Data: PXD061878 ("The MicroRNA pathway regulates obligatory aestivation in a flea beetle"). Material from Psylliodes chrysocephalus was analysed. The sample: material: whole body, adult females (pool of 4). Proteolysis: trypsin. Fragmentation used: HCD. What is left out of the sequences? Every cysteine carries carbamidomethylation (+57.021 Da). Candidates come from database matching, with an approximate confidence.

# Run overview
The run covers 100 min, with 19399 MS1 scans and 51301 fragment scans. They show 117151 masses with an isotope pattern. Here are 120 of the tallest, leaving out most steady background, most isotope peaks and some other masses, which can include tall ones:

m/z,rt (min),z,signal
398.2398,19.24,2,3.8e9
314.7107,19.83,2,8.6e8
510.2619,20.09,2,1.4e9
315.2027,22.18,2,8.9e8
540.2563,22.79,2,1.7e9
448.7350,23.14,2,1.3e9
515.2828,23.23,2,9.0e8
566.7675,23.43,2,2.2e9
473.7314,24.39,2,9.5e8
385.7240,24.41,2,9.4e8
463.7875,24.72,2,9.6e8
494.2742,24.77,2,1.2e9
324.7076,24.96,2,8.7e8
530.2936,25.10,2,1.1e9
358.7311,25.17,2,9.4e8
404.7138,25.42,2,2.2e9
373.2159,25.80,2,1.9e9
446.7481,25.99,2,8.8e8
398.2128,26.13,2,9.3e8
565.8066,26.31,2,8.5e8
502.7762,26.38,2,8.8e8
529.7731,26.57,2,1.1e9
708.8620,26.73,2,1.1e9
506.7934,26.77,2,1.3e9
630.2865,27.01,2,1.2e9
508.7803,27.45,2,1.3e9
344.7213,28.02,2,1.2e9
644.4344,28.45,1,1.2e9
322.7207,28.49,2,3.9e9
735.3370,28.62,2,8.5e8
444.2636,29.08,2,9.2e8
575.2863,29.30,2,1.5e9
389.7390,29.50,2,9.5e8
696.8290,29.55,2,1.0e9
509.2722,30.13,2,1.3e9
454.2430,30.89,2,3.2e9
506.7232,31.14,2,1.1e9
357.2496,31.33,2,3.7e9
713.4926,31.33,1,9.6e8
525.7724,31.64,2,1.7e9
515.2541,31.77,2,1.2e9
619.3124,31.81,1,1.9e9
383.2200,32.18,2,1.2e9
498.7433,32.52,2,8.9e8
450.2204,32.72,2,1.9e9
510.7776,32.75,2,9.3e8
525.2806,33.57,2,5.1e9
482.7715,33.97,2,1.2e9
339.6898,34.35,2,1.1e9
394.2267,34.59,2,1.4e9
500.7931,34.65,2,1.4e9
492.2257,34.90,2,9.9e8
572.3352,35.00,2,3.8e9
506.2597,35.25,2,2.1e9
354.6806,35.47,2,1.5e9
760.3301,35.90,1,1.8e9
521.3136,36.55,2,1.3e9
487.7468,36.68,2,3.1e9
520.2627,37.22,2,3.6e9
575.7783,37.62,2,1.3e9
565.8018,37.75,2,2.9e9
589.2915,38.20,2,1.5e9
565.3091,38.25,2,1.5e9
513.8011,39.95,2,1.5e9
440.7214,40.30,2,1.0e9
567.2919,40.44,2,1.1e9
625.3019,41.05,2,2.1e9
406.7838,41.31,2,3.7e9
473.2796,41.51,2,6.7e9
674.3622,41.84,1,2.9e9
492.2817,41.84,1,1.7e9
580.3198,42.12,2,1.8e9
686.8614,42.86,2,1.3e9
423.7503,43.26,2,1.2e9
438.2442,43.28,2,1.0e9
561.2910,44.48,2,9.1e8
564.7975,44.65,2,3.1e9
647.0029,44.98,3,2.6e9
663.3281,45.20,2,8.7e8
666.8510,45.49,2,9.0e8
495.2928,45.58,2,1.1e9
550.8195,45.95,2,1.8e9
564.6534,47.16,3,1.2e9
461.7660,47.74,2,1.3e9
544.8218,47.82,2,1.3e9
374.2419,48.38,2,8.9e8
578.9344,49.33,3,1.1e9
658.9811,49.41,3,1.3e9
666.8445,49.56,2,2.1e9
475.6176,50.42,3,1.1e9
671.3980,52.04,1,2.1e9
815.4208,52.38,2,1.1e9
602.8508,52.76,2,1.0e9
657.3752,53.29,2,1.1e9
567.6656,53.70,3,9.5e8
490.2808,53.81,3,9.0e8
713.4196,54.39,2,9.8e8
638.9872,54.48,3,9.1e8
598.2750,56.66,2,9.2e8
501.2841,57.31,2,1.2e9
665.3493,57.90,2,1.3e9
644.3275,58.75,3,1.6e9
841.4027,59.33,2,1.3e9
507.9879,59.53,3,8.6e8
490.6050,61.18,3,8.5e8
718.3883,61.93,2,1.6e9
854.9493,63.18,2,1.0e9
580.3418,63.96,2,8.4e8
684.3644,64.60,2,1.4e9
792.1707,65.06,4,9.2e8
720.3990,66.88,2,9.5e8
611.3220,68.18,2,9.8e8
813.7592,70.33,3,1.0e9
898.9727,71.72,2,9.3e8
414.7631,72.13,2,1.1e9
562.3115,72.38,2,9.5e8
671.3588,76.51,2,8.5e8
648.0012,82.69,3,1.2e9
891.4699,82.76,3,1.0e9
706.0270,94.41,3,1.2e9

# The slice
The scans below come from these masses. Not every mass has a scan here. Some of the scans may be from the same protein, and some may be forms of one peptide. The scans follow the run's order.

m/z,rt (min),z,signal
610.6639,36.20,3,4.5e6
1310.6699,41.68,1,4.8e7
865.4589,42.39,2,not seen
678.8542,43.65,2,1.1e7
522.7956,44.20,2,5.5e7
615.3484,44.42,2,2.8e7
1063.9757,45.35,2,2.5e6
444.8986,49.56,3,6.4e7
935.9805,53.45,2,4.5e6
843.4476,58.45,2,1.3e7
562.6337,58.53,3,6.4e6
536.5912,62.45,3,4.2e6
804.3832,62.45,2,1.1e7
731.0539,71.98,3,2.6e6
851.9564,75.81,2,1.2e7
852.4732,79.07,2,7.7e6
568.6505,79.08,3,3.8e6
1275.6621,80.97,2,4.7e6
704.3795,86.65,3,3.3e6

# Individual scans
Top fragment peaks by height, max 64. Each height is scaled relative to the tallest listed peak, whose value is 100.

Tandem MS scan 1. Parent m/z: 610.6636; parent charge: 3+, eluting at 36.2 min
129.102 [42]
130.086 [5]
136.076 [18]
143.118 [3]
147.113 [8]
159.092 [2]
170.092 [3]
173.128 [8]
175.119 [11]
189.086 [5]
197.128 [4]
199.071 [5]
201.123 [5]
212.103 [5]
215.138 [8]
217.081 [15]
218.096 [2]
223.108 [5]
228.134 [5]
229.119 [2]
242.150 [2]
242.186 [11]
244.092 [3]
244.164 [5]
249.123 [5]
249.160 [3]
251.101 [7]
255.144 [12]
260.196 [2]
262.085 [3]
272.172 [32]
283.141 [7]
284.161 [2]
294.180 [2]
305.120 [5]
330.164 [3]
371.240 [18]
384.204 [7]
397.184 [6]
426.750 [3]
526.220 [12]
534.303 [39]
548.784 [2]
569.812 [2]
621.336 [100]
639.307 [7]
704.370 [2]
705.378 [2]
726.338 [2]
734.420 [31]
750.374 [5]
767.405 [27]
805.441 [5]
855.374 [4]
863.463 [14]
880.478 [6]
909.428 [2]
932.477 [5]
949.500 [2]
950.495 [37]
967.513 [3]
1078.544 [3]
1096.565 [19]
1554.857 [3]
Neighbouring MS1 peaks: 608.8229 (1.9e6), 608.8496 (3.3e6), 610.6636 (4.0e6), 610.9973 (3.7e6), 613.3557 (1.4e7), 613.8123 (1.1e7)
What each peak is: 175.119 is y1+; 272.172 is y2+; 371.240 is y3+; 534.303 is y4+; 621.336 is y5+; 734.420 is y6+; 863.463 is y7+; 950.495 is y8+; 242.186 is b2+; 767.405 is b7+; 384.204 is b7++; 967.513 is b9+; 1096.565 is b10+; 548.784 is b10++; 255.144 is y2-NH3+; 932.477 is y8-H2O+; 750.374 is b7-NH3+; 1078.544 is b10-H2O+; 173.128 is IS-CO internal; 189.086 is SE-CO internal; 197.128 is VP internal; 199.071 is SE-H2O internal; 201.123 is IS internal; 212.103 is PN internal; 217.081 is SE internal; 223.108 is SY-CO internal; 244.092 is NE internal; 251.101 is SY internal; 283.141 is PNA internal; 330.164 is EIS internal; 397.184 is PNAN internal; 639.307 is PNANEI internal; 136.076 is immonium Y
Best hit: IKPNANEISEISYVPR
Estimated confidence: very high
From: isopentenyl-diphosphate Delta-isomerase (PSYICH_LOCUS7914, A0A9P0CYU7)

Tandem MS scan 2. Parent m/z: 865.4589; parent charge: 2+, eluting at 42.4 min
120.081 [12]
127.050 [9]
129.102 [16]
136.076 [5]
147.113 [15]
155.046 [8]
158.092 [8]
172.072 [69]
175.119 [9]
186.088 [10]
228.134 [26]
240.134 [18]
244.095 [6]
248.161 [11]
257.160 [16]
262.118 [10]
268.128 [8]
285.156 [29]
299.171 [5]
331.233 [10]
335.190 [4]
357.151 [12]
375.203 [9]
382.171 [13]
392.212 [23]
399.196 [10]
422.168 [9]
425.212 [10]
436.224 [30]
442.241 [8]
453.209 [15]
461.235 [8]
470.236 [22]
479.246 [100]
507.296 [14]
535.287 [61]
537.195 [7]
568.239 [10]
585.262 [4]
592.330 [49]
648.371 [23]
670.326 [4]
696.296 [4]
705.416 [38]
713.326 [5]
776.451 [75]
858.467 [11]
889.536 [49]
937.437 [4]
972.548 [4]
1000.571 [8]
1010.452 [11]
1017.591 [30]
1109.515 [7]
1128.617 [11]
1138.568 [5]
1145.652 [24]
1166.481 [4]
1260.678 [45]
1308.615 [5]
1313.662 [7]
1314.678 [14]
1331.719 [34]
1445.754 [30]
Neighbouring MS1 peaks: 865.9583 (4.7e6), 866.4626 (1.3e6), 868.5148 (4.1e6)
What each peak is: 147.113 is y1+; 248.161 is y2+; 335.190 is y3+; 392.212 is y4+; 479.246 is y5+; 592.330 is y6+; 705.416 is y7+; 776.451 is y8+; 889.536 is y9+; 1017.591 is y10+; 1145.652 is y11+; 1260.678 is y12+; 1331.719 is y13+; 1445.754 is y14+; 172.072 is b2+; 285.156 is b3+; 399.196 is b4+; 470.236 is b5+; 585.262 is b6+; 713.326 is b7+; 129.102 is y1-H2O+; 461.235 is y5-H2O+; 1000.571 is y10-NH3+; 1128.617 is y11-NH3+; 1314.678 is y13-NH3+; 155.046 is b2-NH3+; 268.128 is b3-NH3+; 382.171 is b4-NH3+; 453.209 is b5-NH3+; 568.239 is b6-NH3+; 696.296 is b7-NH3+; 937.437 is b9-NH3+; 257.160 is a3+; 442.241 is a5+; 158.092 is NA-CO internal; 186.088 is NA internal; 228.134 is NI internal; 299.171 is INA internal
Best hit: GNINADQQIALISGSTK
Estimated confidence: very high
From: 3-hydroxyacyl-CoA dehydrogenase (PSYICH_LOCUS10169, A0A9P0D389)

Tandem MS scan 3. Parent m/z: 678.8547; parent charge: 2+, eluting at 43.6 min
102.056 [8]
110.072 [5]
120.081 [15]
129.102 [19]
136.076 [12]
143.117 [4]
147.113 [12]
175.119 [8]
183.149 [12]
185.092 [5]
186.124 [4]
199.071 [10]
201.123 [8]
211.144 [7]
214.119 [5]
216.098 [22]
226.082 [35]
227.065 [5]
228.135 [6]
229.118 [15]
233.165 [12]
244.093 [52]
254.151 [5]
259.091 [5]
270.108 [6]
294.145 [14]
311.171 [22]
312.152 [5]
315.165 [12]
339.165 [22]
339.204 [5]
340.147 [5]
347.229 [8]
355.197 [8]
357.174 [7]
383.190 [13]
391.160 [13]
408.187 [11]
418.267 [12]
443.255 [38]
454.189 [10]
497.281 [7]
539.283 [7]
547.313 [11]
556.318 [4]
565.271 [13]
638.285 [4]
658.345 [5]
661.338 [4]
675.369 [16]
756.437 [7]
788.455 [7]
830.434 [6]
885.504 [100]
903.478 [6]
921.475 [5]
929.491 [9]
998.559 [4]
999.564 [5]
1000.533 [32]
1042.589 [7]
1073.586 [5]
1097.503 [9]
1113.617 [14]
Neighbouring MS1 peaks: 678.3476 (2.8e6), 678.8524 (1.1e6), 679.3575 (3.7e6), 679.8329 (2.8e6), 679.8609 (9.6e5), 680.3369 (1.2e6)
What each peak is: 147.113 is y1+; 347.229 is y3+; 418.267 is y4+; 547.313 is y5+; 675.369 is y6+; 788.455 is y7+; 885.504 is y8+; 443.255 is y8++; 1000.533 is y9+; 1113.617 is y10+; 244.093 is b2+; 357.174 is b3+; 1097.503 is b10+; 129.102 is y1-H2O+; 658.345 is y6-NH3+; 226.082 is b2-H2O+; 227.065 is b2-NH3+; 339.165 is b3-H2O+; 340.147 is b3-NH3+; 102.056 is a1+; 216.098 is a2+; 183.149 is PL-CO internal; 201.123 is SL internal; 211.144 is PL internal; 228.135 is NL internal; 229.118 is LD internal; 339.204 is PLQ internal; 539.283 is PLQEA internal
Best hit: ENLDPLQEASLK
Estimated confidence: very high
From: isopentenyl-diphosphate Delta-isomerase (PSYICH_LOCUS7914, A0A9P0CYU7)

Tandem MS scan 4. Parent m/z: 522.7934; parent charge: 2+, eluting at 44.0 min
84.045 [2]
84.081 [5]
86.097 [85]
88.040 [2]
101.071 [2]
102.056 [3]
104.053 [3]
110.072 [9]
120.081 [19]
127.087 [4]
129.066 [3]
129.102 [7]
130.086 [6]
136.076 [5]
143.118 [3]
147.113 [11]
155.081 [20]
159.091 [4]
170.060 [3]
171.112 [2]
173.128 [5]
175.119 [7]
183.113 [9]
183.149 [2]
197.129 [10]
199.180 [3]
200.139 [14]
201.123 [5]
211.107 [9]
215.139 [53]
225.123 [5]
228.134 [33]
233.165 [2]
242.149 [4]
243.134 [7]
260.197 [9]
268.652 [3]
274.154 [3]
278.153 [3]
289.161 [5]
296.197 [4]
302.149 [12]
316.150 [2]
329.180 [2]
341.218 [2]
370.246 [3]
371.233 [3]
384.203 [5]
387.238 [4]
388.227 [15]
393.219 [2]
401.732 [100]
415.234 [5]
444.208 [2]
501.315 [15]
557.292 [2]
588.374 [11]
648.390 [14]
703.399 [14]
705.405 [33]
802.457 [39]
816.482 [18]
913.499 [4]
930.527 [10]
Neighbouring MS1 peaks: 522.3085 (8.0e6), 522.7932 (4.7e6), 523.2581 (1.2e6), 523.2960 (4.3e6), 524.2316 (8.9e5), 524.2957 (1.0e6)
What each peak is: 175.119 is y1+; 289.161 is y2+; 388.227 is y3+; 501.315 is y4+; 705.405 is y6+; 802.457 is y7+; 401.732 is y7++; 243.134 is b2+; 393.219 is y7-NH3++; 225.123 is b2-H2O+; 102.056 is a1+; 215.139 is a2+; 127.087 is PG-CO internal; 155.081 is PG internal; 302.149 is PGF internal; 415.234 is IPGF internal; 84.045 is immonium E-H2O; 86.097 is immonium L/I; 120.081 is immonium F
Best hit: EIPGFIVNR
Estimated confidence: high
From: 3-hydroxyacyl-CoA dehydrogenase (PSYICH_LOCUS10169, A0A9P0D389)
Probably co-isolated: INLDSIQLK [z=2] - 147.113 is y1+; 228.134 is b2+; 260.197 is y2+; 341.218 is b3+; 588.374 is y5+; 703.399 is y6+; 816.482 is y7+; 930.527 is y8+

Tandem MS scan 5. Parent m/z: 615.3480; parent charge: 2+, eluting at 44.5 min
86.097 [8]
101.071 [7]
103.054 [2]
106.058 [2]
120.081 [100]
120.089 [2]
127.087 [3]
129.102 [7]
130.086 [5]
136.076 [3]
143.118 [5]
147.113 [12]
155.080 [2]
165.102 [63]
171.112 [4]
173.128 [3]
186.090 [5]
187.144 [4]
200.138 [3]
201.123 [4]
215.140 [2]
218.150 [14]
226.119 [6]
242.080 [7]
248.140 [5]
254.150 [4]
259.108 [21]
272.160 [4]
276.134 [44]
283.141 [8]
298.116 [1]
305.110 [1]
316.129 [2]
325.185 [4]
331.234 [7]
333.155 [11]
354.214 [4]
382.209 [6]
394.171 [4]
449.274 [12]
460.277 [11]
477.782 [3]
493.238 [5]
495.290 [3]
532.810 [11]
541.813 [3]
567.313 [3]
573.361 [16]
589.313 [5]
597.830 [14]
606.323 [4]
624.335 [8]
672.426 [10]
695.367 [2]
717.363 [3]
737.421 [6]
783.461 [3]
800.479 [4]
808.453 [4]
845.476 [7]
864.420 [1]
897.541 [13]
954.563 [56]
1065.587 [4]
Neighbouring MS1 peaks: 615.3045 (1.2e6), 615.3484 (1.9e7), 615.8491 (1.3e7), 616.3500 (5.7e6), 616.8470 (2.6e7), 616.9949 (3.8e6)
What each peak is: 147.113 is y1+; 218.150 is y2+; 331.234 is y3+; 460.277 is y4+; 573.361 is y5+; 672.426 is y6+; 897.541 is y8+; 449.274 is y8++; 954.563 is y9+; 477.782 is y9++; 541.813 is y10++; 276.134 is b2+; 333.155 is b3+; 129.102 is y1-H2O+; 130.086 is y1-NH3+; 200.138 is y2-H2O+; 201.123 is y2-NH3+; 783.461 is y7-NH3+; 532.810 is y10-H2O++; 259.108 is b2-NH3+; 316.129 is b3-NH3+; 248.140 is a2+; 127.087 is GP-CO internal; 155.080 is GP internal; 226.119 is PQ internal; 283.141 is QGP internal; 325.185 is PQV internal; 382.209 is GPQV internal; 567.313 is PQVLE internal; 86.097 is immonium L/I; 101.071 is immonium Q; 120.081 is immonium F
Best hit: FQGPQVLEIAK
Estimated confidence: very high
From: 3-hydroxyacyl-CoA dehydrogenase (PSYICH_LOCUS10169, A0A9P0D389)

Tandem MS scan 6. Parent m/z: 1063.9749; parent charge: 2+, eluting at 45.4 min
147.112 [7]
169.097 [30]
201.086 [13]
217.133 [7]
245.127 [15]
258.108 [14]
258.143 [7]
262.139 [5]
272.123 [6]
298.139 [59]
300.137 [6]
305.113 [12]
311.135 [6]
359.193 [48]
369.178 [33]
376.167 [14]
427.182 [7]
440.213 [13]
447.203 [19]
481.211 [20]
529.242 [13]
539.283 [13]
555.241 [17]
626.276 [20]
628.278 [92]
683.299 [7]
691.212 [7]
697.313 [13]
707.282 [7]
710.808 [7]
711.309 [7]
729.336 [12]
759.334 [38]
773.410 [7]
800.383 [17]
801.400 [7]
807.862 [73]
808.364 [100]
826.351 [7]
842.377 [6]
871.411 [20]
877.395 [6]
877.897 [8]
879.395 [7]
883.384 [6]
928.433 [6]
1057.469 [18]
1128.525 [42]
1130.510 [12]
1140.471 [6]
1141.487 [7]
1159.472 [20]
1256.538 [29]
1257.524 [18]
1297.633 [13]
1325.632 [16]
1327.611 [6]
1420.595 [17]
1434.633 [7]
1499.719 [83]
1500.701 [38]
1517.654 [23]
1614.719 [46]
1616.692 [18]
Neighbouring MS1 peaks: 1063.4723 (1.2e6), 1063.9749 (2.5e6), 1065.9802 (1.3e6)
What each peak is: none made
Best hit: no reliable match

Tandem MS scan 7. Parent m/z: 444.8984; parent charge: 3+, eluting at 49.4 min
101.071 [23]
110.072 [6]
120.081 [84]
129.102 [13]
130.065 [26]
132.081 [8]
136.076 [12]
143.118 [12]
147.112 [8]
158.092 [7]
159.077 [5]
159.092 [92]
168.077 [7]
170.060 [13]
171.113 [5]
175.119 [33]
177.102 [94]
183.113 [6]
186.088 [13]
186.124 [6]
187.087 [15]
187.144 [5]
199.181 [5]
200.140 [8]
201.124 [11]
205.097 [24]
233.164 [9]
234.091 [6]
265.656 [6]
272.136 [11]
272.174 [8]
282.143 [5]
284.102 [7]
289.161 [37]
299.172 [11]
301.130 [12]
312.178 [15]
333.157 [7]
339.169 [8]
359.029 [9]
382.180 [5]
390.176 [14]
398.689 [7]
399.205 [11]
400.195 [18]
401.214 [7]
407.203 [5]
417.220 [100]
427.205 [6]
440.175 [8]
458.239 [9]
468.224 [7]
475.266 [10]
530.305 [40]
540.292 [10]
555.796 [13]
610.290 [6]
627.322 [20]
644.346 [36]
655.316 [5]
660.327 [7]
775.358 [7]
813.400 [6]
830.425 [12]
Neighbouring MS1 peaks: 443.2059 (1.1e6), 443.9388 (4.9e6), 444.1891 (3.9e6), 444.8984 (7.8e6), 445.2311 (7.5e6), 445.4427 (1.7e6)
What each peak is: none made
Best hit: not identified

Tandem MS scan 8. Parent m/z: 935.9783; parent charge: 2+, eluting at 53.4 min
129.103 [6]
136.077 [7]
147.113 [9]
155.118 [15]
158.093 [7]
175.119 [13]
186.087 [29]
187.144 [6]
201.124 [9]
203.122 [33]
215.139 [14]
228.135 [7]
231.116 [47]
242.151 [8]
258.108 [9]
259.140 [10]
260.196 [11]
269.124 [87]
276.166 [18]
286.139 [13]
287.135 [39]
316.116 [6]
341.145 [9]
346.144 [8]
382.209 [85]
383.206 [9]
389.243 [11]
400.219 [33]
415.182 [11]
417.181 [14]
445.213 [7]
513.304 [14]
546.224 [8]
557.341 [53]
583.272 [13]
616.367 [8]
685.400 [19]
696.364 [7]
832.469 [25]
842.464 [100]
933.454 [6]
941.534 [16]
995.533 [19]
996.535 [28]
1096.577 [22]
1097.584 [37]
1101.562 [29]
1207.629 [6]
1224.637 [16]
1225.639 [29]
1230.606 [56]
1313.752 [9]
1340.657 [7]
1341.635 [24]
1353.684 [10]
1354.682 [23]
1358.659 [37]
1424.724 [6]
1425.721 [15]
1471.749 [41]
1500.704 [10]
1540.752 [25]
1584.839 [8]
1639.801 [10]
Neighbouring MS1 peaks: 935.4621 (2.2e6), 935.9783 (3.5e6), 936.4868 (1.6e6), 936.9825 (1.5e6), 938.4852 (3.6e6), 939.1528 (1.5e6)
What each peak is: 147.113 is y1+; 260.196 is y2+; 389.243 is y3+; 616.367 is y5+; 842.464 is y7+; 941.534 is y8+; 1101.562 is y9+; 1230.606 is y10+; 1358.659 is y11+; 1471.749 is y12+; 1584.839 is y13+; 186.087 is b2+; 287.135 is b3+; 400.219 is b4+; 513.304 is b5+; 129.103 is y1-H2O+; 1340.657 is y11-H2O+; 1341.635 is y11-NH3+; 269.124 is b3-H2O+; 382.209 is b4-H2O+; 158.093 is a2+; 259.140 is a3+; 187.144 is TI-CO internal; 215.139 is TI internal; 228.135 is NL internal; 242.151 is IQ internal; 258.108 is QE internal; 341.145 is PEN internal; 583.272 is PENLE internal
Best hit: NATIIQECVPENLELK
Estimated confidence: high
From: 3-hydroxyacyl-CoA dehydrogenase (PSYICH_LOCUS10169, A0A9P0D389)
Probably co-isolated: VMVDAEQTYFQPAITR [z=2] - 175.119 is y1+; 231.116 is b2+; 276.166 is y2+; 445.213 is b4+; 557.341 is y5+; 685.400 is y6+; 832.469 is y7+; 995.533 is y8+; 1096.577 is y9+; 1224.637 is y10+; 1353.684 is y11+; 1424.724 is y12+

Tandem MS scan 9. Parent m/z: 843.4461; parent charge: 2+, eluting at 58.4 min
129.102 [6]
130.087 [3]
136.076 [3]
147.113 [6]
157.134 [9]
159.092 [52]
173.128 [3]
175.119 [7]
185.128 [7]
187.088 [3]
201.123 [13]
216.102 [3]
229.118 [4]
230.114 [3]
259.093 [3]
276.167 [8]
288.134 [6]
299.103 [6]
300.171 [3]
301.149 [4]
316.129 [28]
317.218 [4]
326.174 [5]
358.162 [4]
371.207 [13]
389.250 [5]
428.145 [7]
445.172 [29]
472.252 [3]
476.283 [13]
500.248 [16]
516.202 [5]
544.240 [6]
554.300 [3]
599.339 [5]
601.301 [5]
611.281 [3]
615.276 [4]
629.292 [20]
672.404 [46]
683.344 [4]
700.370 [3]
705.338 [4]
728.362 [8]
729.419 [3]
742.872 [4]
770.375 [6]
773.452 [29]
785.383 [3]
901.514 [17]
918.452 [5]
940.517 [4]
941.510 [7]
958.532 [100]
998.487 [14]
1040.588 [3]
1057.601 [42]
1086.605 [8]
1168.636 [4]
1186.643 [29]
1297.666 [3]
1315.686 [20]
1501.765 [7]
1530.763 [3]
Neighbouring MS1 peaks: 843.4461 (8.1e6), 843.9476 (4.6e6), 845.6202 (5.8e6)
What each peak is: 175.119 is y1+; 276.167 is y2+; 389.250 is y3+; 476.283 is y4+; 672.404 is y6+; 773.452 is y7+; 901.514 is y8+; 958.532 is y9+; 1057.601 is y10+; 1186.643 is y11+; 1315.686 is y12+; 1501.765 is y13+; 185.128 is b2+; 371.207 is b3+; 500.248 is b4+; 629.292 is b5+; 728.362 is b6+; 785.383 is b7+; 940.517 is y9-H2O+; 941.510 is y9-NH3+; 1168.636 is y11-H2O+; 742.872 is y13-NH3++; 611.281 is b5-H2O+; 157.134 is a2+; 472.252 is a4+; 601.301 is a5+; 700.370 is a6+; 173.128 is SL-CO internal; 201.123 is SL internal; 229.118 is EV internal; 230.114 is QT internal; 259.093 is EE internal; 288.134 is WE-CO internal; 300.171 is IW internal; 316.129 is WE internal; 358.162 is EEV internal; 445.172 is WEE internal; 544.240 is WEEV internal; 159.092 is immonium W
Best hit: AIWEEVGQTPVSLTR
Estimated confidence: very high
From: 3-hydroxyacyl-CoA dehydrogenase (PSYICH_LOCUS10169, A0A9P0D389)

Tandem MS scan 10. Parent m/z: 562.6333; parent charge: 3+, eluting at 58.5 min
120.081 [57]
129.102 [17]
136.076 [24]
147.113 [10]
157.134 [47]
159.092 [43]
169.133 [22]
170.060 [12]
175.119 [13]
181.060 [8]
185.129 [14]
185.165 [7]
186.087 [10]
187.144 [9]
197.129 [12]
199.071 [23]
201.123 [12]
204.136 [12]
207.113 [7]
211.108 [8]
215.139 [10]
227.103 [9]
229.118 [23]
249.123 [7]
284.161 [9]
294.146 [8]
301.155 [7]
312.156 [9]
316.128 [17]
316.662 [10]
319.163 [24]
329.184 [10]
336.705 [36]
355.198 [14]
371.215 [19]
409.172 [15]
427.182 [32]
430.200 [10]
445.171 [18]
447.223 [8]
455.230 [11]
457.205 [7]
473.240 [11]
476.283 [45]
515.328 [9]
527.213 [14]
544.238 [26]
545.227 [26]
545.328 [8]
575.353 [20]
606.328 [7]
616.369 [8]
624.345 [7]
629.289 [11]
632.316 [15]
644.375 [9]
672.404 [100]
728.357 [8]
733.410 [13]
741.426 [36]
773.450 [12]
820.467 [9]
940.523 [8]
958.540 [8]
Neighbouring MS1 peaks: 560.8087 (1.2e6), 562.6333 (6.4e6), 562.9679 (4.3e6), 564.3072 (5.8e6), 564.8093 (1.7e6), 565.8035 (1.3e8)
Same neutral mass as scan 9, in a different charge state and at about the same time. Recurring here: scan 9's b2+, b5+, b6+, y1+, y4+, y6+, y7+ and y9+.
What each peak is: 175.119 is y1+; 476.283 is y4+; 575.353 is y5+; 672.404 is y6+; 336.705 is y6++; 773.450 is y7+; 958.540 is y9+; 185.129 is b2+; 629.289 is b5+; 728.357 is b6+; 940.523 is y9-H2O+; 157.134 is a2+; 284.161 is PVS internal; 445.171 is WEE internal; 544.238 is WEEV internal; 159.092 is immonium W
Best hit: AIWEEVGQTPVSLTR
Estimated confidence: very high
From: 3-hydroxyacyl-CoA dehydrogenase (PSYICH_LOCUS10169, A0A9P0D389)

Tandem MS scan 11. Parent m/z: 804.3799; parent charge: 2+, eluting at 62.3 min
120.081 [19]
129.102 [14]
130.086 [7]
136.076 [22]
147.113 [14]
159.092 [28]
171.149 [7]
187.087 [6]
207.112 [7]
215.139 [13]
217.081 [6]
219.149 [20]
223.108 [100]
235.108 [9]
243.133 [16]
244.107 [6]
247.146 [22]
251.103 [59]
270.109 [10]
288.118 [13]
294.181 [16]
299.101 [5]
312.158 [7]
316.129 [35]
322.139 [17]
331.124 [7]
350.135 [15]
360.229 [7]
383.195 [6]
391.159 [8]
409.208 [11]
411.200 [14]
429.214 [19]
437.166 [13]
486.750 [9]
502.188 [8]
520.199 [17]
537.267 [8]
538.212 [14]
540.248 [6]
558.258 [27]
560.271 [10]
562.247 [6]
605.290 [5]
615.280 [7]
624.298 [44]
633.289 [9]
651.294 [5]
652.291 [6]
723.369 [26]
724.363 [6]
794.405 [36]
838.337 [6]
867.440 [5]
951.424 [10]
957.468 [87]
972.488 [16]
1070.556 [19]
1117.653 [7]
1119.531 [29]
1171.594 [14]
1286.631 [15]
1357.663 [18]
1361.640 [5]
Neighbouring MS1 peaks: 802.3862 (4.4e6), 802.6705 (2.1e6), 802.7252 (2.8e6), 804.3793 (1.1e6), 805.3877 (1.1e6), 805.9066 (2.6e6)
What each peak is: 147.113 is y1+; 294.181 is y2+; 409.208 is y3+; 537.267 is y4+; 624.298 is y5+; 723.369 is y6+; 794.405 is y7+; 957.468 is y8+; 1070.556 is y9+; 1171.594 is y10+; 1286.631 is y11+; 1357.663 is y12+; 251.103 is b2+; 322.139 is b3+; 437.166 is b4+; 538.212 is b5+; 651.294 is b6+; 129.102 is y1-H2O+; 130.086 is y1-NH3+; 520.199 is b5-H2O+; 633.289 is b6-H2O+; 223.108 is a2+; 207.112 is YA-CO internal; 215.139 is TI internal; 217.081 is DT internal; 235.108 is YA internal; 270.109 is ADT-H2O internal; 288.118 is ADT internal; 331.124 is SQD internal; 350.135 is YAD internal; 391.159 is QDF internal; 120.081 is immonium F; 136.076 is immonium Y
Best hit: SYADTIYAVSQDFK
Estimated confidence: very high
From: 3-hydroxyacyl-CoA dehydrogenase (PSYICH_LOCUS10169, A0A9P0D389)

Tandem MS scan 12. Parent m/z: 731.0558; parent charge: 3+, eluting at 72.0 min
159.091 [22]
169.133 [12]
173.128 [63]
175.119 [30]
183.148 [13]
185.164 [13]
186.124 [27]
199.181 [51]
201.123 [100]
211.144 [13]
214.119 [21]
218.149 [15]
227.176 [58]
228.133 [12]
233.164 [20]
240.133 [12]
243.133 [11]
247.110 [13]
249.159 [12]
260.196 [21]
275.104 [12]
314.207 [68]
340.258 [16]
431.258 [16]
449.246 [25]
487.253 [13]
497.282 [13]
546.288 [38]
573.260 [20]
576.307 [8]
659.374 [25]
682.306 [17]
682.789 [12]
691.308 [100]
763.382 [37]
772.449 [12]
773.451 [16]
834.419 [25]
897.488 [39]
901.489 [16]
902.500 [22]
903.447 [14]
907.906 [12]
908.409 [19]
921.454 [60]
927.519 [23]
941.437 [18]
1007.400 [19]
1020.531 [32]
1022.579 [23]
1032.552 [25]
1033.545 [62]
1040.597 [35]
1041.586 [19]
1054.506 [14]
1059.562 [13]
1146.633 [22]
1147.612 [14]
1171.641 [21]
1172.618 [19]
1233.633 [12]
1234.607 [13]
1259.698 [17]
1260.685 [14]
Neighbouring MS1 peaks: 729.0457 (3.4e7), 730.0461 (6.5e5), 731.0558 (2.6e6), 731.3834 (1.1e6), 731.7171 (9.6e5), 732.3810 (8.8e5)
What each peak is: 260.196 is y2+; 763.382 is y7+; 834.419 is y8+; 921.454 is y9+; 1020.531 is y10+; 497.282 is b4+; 927.519 is b8+; 1040.597 is b9+; 1171.641 is b10+; 903.447 is y9-H2O+; 1022.579 is b9-H2O+; 185.164 is a2+
Best hit: VIFHPVFSLMVSASEDATIK
Estimated confidence: high
From: Lissencephaly-1 homolog (PSYICH_LOCUS2086, A0A9P0CI39)

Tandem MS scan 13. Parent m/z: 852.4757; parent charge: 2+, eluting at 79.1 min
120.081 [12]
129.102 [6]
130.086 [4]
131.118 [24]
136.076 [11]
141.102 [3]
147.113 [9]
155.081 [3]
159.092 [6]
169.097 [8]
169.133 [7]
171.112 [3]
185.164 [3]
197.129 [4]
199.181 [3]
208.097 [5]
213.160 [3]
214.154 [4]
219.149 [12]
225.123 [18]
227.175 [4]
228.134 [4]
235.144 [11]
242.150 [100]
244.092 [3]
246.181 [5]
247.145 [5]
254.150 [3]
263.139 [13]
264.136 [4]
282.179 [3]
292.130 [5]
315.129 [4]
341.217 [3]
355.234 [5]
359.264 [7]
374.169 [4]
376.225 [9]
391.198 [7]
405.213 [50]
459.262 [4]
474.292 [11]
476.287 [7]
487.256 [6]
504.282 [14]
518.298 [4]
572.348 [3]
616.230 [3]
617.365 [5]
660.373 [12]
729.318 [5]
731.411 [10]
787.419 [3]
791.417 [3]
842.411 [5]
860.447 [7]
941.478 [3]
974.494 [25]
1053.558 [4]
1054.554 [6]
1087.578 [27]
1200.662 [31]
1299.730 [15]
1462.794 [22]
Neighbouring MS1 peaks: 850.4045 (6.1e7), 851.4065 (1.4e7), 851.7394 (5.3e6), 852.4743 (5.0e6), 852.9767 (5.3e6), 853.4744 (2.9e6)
What each peak is: 147.113 is y1+; 246.181 is y2+; 359.264 is y3+; 474.292 is y4+; 660.373 is y5+; 731.411 is y6+; 860.447 is y7+; 974.494 is y8+; 1087.578 is y9+; 1200.662 is y10+; 1299.730 is y11+; 1462.794 is y12+; 242.150 is b2+; 405.213 is b3+; 504.282 is b4+; 617.365 is b5+; 129.102 is y1-H2O+; 130.086 is y1-NH3+; 787.419 is y13-NH3++; 225.123 is b2-NH3+; 487.256 is b4-NH3+; 214.154 is a2+; 476.287 is a4+; 185.164 is VL-CO internal; 199.181 is LL-CO internal; 213.160 is VL internal; 227.175 is LL internal; 228.134 is LN internal; 235.144 is YV-CO internal; 244.092 is NE internal; 263.139 is YV internal; 264.136 is QY-CO internal; 292.130 is QY internal; 315.129 is NEA internal; 341.217 is LLN internal; 376.225 is YVL internal; 391.198 is QYV internal; 136.076 is immonium Y; 159.092 is immonium W
Best hit: LQYVLLNEAWDLVK
Estimated confidence: very high
From: 3-hydroxyacyl-CoA dehydrogenase (PSYICH_LOCUS10169, A0A9P0D389)

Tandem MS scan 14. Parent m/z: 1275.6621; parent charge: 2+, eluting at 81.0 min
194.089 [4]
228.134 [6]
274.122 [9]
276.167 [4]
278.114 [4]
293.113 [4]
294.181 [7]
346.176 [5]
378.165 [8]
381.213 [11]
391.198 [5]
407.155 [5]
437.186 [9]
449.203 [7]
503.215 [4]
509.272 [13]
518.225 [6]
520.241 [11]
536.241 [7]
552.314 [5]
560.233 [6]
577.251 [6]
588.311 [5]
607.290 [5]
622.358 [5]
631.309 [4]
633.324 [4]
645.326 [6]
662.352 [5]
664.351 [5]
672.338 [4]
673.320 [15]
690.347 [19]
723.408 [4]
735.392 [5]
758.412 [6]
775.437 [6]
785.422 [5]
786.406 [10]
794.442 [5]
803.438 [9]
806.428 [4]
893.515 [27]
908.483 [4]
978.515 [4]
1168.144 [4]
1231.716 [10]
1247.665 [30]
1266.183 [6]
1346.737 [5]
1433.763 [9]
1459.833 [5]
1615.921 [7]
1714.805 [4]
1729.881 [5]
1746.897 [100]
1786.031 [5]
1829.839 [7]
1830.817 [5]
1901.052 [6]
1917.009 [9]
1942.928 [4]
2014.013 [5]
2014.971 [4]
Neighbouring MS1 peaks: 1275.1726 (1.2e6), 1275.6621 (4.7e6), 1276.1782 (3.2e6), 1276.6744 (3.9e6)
What each peak is: 276.167 is y2+; 552.314 is y4+; 794.442 is y6+; 908.483 is y7+; 1247.665 is y10+; 1346.737 is y11+; 1433.763 is y12+; 1746.897 is y15+; 1917.009 is y17+; 228.134 is b2+; 391.198 is b3+; 520.241 is b4+; 633.324 is b5+; 690.347 is b6+; 803.438 is b7+; 1729.881 is y15-NH3+; 503.215 is b4-NH3+; 672.338 is b6-H2O+; 673.320 is b6-NH3+; 785.422 is b7-H2O+; 786.406 is b7-NH3+; 662.352 is a6+; 775.437 is a7+; 278.114 is NY internal; 293.113 is YE internal; 407.155 is NYE internal
Best hit: LNYELGIPTDSVPLENLEYITR at M+1
Estimated confidence: very high
From: isopentenyl-diphosphate Delta-isomerase (PSYICH_LOCUS7914, A0A9P0CYU7)

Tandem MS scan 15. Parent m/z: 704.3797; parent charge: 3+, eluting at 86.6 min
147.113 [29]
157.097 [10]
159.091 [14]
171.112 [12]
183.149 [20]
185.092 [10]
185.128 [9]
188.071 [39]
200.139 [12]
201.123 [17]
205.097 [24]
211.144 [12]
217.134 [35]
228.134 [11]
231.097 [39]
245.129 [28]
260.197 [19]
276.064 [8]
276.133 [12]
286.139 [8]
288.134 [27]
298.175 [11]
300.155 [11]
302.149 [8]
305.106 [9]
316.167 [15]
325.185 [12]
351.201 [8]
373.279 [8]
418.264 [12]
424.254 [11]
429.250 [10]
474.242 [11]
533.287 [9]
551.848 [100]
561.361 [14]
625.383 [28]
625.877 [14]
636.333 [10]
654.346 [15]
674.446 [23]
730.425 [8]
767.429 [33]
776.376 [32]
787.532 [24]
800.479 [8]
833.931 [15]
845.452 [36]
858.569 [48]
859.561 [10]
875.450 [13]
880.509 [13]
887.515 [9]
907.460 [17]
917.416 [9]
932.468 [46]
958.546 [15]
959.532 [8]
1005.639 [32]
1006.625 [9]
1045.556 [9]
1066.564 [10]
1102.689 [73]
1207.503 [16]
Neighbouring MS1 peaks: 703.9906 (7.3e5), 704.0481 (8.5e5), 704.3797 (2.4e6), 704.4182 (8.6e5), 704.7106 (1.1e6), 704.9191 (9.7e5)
What each peak is: 147.113 is y1+; 260.197 is y2+; 418.264 is y4+; 533.287 is y5+; 776.376 is y7+; 875.450 is y8+; 932.468 is y9+; 1045.556 is y10+; 325.185 is b3+; 424.254 is b4+; 654.346 is b6+; 767.429 is b7+; 880.509 is b8+; 1066.564 is b10+; 201.123 is y4-NH3++; 636.333 is b6-H2O+; 286.139 is DLG internal; 300.155 is LAD internal
Best hit: NPLVTEILADLGVNEDGTLK
Estimated confidence: very high
From: Fcf2 pre-rRNA processing C-terminal domain-containing protein (PSYICH_LOCUS11725, A0A9P0D4C5)

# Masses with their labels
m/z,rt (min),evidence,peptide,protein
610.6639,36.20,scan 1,IKPNANEISEISYVPR,isopentenyl-diphosphate Delta-isomerase (A0A9P0CYU7)
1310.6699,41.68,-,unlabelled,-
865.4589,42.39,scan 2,GNINADQQIALISGSTK,3-hydroxyacyl-CoA dehydrogenase (A0A9P0D389)
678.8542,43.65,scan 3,ENLDPLQEASLK,isopentenyl-diphosphate Delta-isomerase (A0A9P0CYU7)
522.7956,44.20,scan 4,EIPGFIVNR,3-hydroxyacyl-CoA dehydrogenase (A0A9P0D389)
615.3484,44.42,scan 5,FQGPQVLEIAK,3-hydroxyacyl-CoA dehydrogenase (A0A9P0D389)
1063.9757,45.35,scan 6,unlabelled,-
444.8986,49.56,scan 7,unlabelled,-
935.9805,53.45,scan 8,NATIIQECVPENLELK,3-hydroxyacyl-CoA dehydrogenase (A0A9P0D389)
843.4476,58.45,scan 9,AIWEEVGQTPVSLTR,3-hydroxyacyl-CoA dehydrogenase (A0A9P0D389)
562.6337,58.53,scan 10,AIWEEVGQTPVSLTR,3-hydroxyacyl-CoA dehydrogenase (A0A9P0D389)
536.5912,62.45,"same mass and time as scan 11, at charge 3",SYADTIYAVSQDFK,3-hydroxyacyl-CoA dehydrogenase (A0A9P0D389)
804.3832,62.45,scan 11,SYADTIYAVSQDFK,3-hydroxyacyl-CoA dehydrogenase (A0A9P0D389)
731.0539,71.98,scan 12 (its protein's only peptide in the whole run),VIFHPVFSLMVSASEDATIK,Lissencephaly-1 homolog (A0A9P0CI39) (rests on one peptide)
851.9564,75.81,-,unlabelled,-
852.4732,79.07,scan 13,LQYVLLNEAWDLVK,3-hydroxyacyl-CoA dehydrogenase (A0A9P0D389)
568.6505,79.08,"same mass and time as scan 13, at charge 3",LQYVLLNEAWDLVK,3-hydroxyacyl-CoA dehydrogenase (A0A9P0D389)
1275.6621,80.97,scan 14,LNYELGIPTDSVPLENLEYITR at M+1,isopentenyl-diphosphate Delta-isomerase (A0A9P0CYU7)
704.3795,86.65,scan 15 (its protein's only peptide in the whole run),NPLVTEILADLGVNEDGTLK,Fcf2 pre-rRNA processing C-terminal domain-containing protein (A0A9P0D4C5) (rests on one peptide)

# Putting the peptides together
- Scans 1, 3 and 14: 3 peptides of isopentenyl-diphosphate Delta-isomerase (PSYICH_LOCUS7914, A0A9P0CYU7). These scans cover residues 25-36, 129-150 and 178-193 of its 243 residues.
- Scans 2, 4, 5, 8, 9, 10, 11 and 13: 7 peptides of 3-hydroxyacyl-CoA dehydrogenase (PSYICH_LOCUS10169, A0A9P0D389). These scans cover residues 61-77, 84-99, 171-208, 251-264 and 269-279 of its 315 residues.